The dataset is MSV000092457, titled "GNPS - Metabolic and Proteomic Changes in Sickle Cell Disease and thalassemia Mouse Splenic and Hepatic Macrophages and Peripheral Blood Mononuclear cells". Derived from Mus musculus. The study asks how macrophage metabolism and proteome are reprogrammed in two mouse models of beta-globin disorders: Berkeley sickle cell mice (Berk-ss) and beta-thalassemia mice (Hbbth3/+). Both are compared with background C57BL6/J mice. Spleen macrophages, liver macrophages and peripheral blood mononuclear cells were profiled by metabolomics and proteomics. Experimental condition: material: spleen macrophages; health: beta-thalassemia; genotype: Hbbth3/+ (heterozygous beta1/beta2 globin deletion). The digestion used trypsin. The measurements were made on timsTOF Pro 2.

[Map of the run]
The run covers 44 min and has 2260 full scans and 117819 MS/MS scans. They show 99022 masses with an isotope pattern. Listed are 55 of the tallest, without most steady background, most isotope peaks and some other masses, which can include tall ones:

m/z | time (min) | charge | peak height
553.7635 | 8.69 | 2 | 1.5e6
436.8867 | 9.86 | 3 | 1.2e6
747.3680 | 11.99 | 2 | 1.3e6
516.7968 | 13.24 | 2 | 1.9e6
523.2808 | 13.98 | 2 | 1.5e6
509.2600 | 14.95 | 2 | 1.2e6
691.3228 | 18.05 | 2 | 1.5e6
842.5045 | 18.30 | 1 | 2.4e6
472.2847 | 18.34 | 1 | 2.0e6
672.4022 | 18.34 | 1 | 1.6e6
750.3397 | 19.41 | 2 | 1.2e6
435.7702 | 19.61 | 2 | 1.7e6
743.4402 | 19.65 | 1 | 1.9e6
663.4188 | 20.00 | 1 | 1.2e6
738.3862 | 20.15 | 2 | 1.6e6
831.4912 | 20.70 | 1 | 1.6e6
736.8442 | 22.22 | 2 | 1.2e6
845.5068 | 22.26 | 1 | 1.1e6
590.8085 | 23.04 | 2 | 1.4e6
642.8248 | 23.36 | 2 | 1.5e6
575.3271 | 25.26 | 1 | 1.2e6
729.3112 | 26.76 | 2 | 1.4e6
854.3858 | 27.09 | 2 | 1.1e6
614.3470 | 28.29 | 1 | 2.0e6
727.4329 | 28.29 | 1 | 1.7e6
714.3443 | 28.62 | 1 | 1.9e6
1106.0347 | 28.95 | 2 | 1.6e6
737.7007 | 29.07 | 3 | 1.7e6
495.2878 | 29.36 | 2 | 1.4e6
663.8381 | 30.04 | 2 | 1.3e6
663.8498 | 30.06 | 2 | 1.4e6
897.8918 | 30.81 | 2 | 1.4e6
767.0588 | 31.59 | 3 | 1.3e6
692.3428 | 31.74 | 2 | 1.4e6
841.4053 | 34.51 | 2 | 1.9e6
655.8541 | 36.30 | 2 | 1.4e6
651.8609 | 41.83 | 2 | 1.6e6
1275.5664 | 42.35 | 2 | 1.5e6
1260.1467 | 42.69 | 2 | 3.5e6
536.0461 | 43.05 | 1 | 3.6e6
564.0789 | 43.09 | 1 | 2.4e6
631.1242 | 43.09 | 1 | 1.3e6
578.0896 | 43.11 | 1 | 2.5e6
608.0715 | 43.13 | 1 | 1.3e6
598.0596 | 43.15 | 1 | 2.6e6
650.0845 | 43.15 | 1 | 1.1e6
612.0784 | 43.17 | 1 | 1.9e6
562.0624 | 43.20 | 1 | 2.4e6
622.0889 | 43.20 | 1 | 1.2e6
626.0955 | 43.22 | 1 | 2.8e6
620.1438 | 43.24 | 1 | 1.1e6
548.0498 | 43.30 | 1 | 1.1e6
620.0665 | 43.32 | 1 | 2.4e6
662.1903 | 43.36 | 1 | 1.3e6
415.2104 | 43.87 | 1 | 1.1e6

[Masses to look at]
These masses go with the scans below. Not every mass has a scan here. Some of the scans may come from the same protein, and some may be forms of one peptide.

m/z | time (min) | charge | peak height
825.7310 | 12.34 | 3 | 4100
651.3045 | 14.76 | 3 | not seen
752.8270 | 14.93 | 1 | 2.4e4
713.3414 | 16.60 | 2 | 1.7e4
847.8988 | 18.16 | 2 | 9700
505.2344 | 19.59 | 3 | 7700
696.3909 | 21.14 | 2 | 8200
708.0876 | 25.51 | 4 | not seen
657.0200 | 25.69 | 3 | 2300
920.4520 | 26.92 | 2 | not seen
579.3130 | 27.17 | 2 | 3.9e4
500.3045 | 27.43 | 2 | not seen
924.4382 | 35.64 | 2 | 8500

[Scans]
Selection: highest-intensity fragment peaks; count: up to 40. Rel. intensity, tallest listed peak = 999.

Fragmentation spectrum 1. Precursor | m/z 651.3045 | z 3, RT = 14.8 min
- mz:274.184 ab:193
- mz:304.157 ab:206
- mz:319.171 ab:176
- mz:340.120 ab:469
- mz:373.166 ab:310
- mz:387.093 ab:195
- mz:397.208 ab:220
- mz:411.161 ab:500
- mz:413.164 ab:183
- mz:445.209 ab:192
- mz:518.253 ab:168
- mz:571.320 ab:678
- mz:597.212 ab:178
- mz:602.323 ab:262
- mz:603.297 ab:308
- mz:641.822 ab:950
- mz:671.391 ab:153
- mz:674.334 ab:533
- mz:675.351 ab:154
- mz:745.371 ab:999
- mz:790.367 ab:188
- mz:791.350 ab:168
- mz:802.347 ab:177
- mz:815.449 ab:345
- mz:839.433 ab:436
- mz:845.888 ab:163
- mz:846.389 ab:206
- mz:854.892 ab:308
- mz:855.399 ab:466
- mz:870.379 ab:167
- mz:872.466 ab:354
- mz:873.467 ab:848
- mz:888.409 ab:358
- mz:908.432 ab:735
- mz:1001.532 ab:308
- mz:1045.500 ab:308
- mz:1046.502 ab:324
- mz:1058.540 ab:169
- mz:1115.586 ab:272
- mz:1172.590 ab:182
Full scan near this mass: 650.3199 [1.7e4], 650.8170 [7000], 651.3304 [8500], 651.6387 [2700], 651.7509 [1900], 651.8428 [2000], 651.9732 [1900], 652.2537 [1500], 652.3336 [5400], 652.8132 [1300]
Call: DKEGYNSIHYAAAYGHR 0.90
From: Serine/threonine-protein phosphatase 6 regulatory ankyrin repeat subunit B (Ankrd44, B2RXR6)
Matched peaks: 373.17 (b3); 413.16 (b4-NH3); 603.30 (y5); 674.33 (y6); 745.37 (y7); 790.37 (y14++); 845.89 (y15-H2O++); 846.39 (y15-H2O++ isotope); 854.89 (y15++); 855.40 (y15++ isotope); 908.43 (y8); 1045.50 (y9); 1046.50 (y9 isotope)

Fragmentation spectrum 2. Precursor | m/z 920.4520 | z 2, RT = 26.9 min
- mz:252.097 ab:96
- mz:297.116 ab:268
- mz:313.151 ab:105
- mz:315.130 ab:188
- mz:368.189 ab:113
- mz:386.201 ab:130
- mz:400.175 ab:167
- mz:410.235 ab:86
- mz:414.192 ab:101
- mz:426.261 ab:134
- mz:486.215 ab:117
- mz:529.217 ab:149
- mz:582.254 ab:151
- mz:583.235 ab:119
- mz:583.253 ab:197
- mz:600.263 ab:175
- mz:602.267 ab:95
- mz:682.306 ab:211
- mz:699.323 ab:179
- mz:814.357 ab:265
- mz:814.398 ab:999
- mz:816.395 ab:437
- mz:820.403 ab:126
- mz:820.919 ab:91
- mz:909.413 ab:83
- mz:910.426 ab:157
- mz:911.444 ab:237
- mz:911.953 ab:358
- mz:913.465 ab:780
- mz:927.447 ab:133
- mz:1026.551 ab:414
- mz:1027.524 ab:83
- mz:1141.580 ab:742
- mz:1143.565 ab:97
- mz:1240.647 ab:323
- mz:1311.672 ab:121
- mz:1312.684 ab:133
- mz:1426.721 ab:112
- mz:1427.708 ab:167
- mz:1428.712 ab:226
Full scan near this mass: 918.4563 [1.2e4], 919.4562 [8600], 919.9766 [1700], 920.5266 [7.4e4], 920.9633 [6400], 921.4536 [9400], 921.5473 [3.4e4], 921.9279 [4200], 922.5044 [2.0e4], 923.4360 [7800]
Call: EANVDAVDIVGC(+57.02)TALHR 0.99
From: Serine/threonine-protein phosphatase 6 regulatory ankyrin repeat subunit B (Ankrd44, B2RXR6)
Matched peaks: 297.12 (b3-H2O); 315.13 (b3); 386.20 (a4); 414.19 (b4); 529.22 (b5); 582.25 (b6-H2O); 583.24 (b6-NH3); 600.26 (b6); 682.31 (b7-NH3); 699.32 (b7); 814.36 (b8); 814.40 (y7); 820.40 (y15++); 910.43 (b9-NH3); 911.44 (parent-H2O++); 911.95 (parent-NH3++); 913.47 (y8); 927.45 (b9); 1026.55 (y9); 1141.58 (y10); 1240.65 (y11); 1311.67 (y12); 1312.68 (y12 isotope); 1426.72 (y13)

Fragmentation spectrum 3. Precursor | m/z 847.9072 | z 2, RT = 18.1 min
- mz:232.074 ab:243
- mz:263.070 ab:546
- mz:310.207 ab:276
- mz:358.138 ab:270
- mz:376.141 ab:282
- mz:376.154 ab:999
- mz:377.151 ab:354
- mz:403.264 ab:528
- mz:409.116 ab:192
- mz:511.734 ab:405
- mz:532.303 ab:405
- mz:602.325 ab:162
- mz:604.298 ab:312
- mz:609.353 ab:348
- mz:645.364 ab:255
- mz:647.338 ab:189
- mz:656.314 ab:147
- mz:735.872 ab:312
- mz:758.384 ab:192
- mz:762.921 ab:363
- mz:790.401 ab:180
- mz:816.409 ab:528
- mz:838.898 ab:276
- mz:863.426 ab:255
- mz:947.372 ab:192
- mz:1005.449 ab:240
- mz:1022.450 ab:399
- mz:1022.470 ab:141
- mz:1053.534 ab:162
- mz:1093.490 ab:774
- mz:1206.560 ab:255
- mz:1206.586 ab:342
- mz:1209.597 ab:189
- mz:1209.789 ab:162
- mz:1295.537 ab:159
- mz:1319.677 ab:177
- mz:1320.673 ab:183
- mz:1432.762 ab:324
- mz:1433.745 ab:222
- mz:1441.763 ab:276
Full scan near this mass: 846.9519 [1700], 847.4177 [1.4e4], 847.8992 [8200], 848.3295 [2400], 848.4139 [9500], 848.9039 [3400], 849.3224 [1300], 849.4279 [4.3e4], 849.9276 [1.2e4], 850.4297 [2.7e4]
Call: DM(+15.99)LLLAC(+57.02)SQDEQKK 0.99
From: Rho-associated protein kinase 1 (Rock1, P70335)
Matched peaks: 232.07 (internal AC(+57.02)); 263.07 (b2); 358.14 (b3-H2O); 376.15 (b3); 403.26 (y3); 511.73 (y8++); 532.30 (y4); 602.33 (b5); 647.34 (y5); 790.40 (y13++); 838.90 (parent-H2O++); 1005.45 (y8-NH3); 1022.45 (y8); 1093.49 (y9); 1206.59 (y10); 1319.68 (y11); 1320.67 (y11 isotope); 1432.76 (y12)

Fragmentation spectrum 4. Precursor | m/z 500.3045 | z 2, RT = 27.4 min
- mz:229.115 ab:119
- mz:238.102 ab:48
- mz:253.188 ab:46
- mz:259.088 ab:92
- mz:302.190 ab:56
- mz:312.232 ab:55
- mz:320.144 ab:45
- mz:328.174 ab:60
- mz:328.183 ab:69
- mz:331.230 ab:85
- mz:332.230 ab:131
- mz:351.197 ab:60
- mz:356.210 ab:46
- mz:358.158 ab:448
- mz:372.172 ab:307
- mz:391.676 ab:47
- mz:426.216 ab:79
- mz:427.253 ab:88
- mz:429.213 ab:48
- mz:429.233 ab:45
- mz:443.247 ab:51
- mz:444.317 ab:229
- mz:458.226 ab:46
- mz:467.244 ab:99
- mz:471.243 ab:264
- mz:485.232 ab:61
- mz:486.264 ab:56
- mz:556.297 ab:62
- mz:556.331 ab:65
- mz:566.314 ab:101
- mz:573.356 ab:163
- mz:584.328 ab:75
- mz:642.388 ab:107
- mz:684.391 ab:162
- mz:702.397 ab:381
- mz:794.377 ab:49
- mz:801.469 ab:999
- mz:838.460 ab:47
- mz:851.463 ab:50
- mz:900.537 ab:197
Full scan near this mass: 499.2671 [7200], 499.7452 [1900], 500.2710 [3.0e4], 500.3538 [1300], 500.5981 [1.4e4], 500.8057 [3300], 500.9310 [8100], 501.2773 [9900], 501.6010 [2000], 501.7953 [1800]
Call: VVVEELLAK 0.99
From: Serine/threonine-protein phosphatase 6 regulatory ankyrin repeat subunit B (Ankrd44, B2RXR6)
Matched peaks: 229.12 (internal VE); 328.18 (internal VVE); 331.23 (y3); 358.16 (internal VEE); 372.17 (internal EEL); 427.25 (b4); 444.32 (y4); 471.24 (internal VEEL); 556.30 (b5); 556.33 (y5-NH3); 573.36 (y5); 684.39 (y6-H2O); 702.40 (y6); 801.47 (y7); 900.54 (y8)

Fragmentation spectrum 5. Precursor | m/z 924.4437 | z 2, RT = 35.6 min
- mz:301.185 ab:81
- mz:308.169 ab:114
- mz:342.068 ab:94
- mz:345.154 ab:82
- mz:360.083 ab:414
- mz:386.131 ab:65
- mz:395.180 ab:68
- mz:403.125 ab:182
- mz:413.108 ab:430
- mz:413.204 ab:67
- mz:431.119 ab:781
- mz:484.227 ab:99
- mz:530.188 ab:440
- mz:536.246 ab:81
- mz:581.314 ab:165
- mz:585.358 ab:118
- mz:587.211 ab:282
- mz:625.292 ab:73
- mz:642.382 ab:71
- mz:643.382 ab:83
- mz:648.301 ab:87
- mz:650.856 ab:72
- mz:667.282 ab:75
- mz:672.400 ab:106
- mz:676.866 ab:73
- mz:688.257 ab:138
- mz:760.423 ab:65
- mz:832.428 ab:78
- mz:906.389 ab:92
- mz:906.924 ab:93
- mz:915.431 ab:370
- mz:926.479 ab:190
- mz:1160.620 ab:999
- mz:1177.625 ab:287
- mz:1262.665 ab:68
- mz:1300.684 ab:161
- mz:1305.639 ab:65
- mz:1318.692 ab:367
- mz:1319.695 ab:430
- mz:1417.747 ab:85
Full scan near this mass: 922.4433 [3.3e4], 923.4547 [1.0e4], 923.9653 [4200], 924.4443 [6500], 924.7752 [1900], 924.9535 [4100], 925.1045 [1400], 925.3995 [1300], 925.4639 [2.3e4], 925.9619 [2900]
Call: C(+39.99)DTAVGTPDYISPEVLK 0.40
From: Rho-associated protein kinase 1 (Rock1, P70335) (or a close relative), if the peptide is right
Matched peaks: 360.08 (b3); 403.13 (a4); 413.11 (b4-H2O); 413.20 (internal SPEV); 431.12 (b4); 530.19 (b5); 585.36 (y5); 587.21 (b6); 672.40 (y6); 688.26 (b7); 915.43 (parent-H2O++); 1160.62 (y10); 1300.68 (y12-H2O); 1318.69 (y12); 1319.70 (y12 isotope); 1417.75 (y13)

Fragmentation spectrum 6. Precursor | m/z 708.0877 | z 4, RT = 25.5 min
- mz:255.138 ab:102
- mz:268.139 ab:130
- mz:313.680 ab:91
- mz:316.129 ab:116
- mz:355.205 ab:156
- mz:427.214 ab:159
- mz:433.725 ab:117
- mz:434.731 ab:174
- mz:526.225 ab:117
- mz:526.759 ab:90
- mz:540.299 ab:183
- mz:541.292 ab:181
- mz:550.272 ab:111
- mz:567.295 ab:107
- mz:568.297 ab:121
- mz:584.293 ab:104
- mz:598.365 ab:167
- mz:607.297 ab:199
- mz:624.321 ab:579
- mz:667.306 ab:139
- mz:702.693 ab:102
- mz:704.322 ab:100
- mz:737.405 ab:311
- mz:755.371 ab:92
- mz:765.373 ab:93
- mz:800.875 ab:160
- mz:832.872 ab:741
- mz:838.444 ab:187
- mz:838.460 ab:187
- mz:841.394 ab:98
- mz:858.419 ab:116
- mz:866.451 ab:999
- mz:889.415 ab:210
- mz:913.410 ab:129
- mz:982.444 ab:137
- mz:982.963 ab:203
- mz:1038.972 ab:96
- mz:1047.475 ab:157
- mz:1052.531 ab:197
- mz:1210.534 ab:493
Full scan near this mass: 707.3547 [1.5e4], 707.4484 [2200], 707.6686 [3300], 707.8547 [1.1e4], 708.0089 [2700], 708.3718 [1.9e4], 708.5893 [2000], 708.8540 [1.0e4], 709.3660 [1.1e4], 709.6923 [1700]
Call: QRPGQGLEWIGM(+15.99)IHPNSGSTNYNEK 0.90
From: Immunoglobulin heavy variable 1-64 (Ighv1-64, A0A075B5X3)
Matched peaks: 268.14 (b2-NH3); 316.13 (internal EW); 433.73 (b8++); 526.76 (b9++); 550.27 (b5-NH3); 567.30 (b5); 607.30 (b6-NH3); 624.32 (b6); 667.31 (y5); 737.41 (b7); 800.88 (y15-CH4SO++); 832.87 (y15++); 866.45 (b8); 889.42 (y16++); 982.44 (y17++); 1052.53 (b9); 1210.53 (y11)

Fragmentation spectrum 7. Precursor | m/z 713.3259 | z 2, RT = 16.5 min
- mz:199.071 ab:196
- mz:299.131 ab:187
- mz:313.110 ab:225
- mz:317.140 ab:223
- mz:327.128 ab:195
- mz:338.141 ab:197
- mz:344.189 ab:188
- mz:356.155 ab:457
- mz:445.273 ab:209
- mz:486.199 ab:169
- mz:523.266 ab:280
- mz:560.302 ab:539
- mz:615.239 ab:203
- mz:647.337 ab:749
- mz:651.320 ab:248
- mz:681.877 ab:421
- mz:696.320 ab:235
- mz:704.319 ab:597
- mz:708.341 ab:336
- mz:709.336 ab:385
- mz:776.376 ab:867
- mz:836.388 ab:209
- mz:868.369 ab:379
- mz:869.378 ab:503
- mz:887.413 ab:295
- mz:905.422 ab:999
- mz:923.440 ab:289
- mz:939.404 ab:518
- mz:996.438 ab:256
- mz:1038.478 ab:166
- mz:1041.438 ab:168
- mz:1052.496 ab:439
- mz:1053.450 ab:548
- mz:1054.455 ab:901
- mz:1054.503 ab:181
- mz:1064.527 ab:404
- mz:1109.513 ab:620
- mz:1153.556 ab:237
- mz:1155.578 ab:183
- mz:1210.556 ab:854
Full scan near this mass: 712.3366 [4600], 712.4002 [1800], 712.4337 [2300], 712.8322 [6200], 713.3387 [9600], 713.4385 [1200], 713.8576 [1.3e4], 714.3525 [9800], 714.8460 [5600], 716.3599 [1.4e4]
Call: TNTGFEESDGGALK 0.99
From: Serine/threonine-protein phosphatase 6 regulatory ankyrin repeat subunit B (Ankrd44, B2RXR6)
Matched peaks: 199.07 (b2-NH3); 299.13 (b3-H2O); 317.14 (b3); 356.16 (b4-H2O); 445.27 (y5); 560.30 (y6); 647.34 (y7); 704.32 (parent-H2O++); 776.38 (y8); 887.41 (y9-H2O); 905.42 (y9); 1052.50 (y10); 1109.51 (y11); 1210.56 (y12)

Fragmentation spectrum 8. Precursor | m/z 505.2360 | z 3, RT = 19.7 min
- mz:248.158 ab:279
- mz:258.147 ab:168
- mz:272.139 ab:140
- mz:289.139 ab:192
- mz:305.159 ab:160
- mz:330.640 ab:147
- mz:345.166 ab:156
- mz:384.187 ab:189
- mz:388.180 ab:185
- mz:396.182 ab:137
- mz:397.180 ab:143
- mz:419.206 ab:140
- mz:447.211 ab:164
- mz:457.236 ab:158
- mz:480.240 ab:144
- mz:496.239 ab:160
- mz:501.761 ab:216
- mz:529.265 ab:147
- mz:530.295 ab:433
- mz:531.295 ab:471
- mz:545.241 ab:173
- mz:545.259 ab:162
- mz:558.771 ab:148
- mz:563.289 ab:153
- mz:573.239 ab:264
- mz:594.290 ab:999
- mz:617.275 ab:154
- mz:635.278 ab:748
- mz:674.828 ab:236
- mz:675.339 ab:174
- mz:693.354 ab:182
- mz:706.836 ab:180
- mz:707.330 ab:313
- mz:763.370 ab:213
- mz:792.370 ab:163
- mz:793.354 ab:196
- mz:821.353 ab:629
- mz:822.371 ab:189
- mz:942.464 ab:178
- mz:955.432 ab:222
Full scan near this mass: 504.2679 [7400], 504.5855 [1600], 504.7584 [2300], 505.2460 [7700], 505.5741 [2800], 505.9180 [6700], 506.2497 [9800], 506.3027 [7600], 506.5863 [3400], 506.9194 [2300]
Call: TFDRDWVAM(+15.99)QTK 0.99
From: Cytochrome c oxidase subunit 4 isoform 1, mitochondrial (Cox4i1, P19783)
Matched peaks: 248.16 (y2); 289.14 (y5-NH3++); 496.24 (b8++); 530.30 (y5-CH4SO); 573.24 (internal DRDW); 594.29 (y5); 617.28 (b5-H2O); 635.28 (b5); 675.34 (y6-H2O); 693.35 (y6); 706.84 (y11++); 821.35 (b6)

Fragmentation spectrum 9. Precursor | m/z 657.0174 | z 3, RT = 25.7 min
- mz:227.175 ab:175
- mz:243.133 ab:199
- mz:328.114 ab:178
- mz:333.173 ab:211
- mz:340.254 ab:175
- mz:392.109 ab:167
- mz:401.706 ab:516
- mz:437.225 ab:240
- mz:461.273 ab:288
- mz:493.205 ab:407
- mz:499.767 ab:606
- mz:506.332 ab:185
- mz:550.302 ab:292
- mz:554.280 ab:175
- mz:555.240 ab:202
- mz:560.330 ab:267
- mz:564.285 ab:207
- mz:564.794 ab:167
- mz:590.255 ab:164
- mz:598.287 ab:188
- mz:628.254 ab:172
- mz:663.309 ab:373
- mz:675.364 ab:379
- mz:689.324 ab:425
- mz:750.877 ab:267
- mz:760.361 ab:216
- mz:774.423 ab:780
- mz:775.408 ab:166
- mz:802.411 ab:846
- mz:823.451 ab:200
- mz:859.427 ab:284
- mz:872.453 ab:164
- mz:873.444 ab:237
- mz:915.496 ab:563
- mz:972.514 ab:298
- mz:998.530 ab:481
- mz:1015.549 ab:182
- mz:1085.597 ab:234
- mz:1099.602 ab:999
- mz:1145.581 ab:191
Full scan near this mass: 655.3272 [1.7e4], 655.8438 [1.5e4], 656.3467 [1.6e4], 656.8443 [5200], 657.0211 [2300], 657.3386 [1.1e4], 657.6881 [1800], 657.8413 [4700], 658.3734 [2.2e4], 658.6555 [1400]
Call: LLLETADNPEVVDVKDAK 0.99
From: Serine/threonine-protein phosphatase 6 regulatory ankyrin repeat subunit B (Ankrd44, B2RXR6)
Matched peaks: 227.18 (b2); 333.17 (y3); 340.25 (b3); 461.27 (y4); 550.30 (y10++); 560.33 (y5); 675.36 (y6); 750.88 (y14++); 774.42 (y7); 1099.60 (y10)

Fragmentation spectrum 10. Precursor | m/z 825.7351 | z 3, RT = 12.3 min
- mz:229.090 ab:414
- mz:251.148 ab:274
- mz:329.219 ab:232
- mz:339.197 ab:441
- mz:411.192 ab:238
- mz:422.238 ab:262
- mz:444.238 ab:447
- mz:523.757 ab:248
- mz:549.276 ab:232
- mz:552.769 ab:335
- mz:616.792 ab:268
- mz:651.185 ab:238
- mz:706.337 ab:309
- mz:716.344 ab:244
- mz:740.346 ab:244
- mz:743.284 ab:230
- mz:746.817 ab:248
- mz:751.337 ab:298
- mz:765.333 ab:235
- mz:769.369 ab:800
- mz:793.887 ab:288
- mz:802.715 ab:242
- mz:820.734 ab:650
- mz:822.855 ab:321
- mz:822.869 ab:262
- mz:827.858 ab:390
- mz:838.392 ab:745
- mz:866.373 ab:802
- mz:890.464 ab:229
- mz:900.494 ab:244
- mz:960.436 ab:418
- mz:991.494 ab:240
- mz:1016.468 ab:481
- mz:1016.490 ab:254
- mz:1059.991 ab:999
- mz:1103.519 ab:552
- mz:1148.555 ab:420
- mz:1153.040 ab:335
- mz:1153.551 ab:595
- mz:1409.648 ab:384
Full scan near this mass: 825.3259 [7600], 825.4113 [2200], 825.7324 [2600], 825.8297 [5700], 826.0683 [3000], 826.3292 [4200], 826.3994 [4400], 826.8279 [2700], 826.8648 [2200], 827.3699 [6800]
Call: AVSVSIQDKEGEEGAGNKEEAAEK 0.90
From: Protein PBDC1 (Pbdc1, Q9D0B6)
Matched peaks: 339.20 (b4-H2O); 444.24 (b5); 523.76 (y10++); 549.28 (b11-NH3++); 616.79 (y12++); 706.34 (b14-H2O++); 765.33 (y15-H2O++); 838.39 (y16++); 1016.47 (y19++); 1059.99 (y20++); 1103.52 (y11); 1153.04 (y22++); 1153.55 (y22++ isotope)

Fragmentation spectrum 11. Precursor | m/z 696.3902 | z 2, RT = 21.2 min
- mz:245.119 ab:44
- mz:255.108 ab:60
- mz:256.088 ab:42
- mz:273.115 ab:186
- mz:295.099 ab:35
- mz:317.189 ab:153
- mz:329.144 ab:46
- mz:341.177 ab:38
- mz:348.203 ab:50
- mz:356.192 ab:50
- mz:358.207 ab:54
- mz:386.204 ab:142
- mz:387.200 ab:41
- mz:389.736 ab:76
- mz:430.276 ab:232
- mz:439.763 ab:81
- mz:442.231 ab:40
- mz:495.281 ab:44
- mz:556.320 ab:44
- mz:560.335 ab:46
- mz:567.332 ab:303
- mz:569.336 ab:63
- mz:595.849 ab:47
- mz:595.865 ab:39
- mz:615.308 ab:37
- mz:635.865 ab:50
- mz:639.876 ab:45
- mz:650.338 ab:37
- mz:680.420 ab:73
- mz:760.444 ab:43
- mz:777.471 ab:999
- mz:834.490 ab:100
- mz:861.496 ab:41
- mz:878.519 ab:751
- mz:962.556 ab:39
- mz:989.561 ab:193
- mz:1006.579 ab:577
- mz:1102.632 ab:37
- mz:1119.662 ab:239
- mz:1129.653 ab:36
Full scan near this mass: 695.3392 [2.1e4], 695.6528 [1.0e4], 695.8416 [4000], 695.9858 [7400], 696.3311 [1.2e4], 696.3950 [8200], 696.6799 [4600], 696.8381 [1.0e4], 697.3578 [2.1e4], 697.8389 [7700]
Call: NSALQTPLHIAAR 0.99
From: Serine/threonine-protein phosphatase 6 regulatory ankyrin repeat subunit B (Ankrd44, B2RXR6)
Matched peaks: 255.11 (b3-H2O); 256.09 (b3-NH3); 273.12 (b3); 317.19 (y3); 348.20 (internal PLH); 358.21 (a4); 386.20 (b4); 430.28 (y4); 439.76 (y8++); 495.28 (y9-NH3++); 560.34 (y10++); 567.33 (y5); 595.85 (y11++); 615.31 (b6); 680.42 (y6); 760.44 (y7-NH3); 777.47 (y7); 861.50 (y8-NH3); 878.52 (y8); 989.56 (y9-NH3); 1006.58 (y9); 1102.63 (y10-NH3); 1119.66 (y10)

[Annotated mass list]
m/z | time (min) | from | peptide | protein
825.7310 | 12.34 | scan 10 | AVSVSIQDKEGEEGAGNKEEAAEK | Pbdc1
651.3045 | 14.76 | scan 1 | DKEGYNSIHYAAAYGHR | Ankrd44
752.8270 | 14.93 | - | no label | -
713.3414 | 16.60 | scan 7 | TNTGFEESDGGALK | Ankrd44
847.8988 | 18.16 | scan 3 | DM(+15.99)LLLAC(+57.02)SQDEQKK | Rock1
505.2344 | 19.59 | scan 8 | TFDRDWVAM(+15.99)QTK | Cox4i1
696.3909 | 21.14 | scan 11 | NSALQTPLHIAAR | Ankrd44
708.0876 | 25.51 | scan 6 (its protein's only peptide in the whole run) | QRPGQGLEWIGM(+15.99)IHPNSGSTNYNEK | Ighv1-64 (rests on one peptide)
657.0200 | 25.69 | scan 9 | LLLETADNPEVVDVKDAK | Ankrd44
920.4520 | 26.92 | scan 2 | EANVDAVDIVGC(+57.02)TALHR | Ankrd44
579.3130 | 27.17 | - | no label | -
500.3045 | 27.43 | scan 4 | VVVEELLAK | Ankrd44
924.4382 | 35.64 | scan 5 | C(+39.99)DTAVGTPDYISPEVLK (only a guess) | Rock1 (or a close relative), if the peptide is right

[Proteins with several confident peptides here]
- Scans 1, 2, 4, 7, 9 and 11: 6 peptides of Serine/threonine-protein phosphatase 6 regulatory ankyrin repeat subunit B (Ankrd44, B2RXR6). These scans cover residues 529-545, 555-568, 652-669, 693-709, 939-951 and 956-964 of its 993 residues.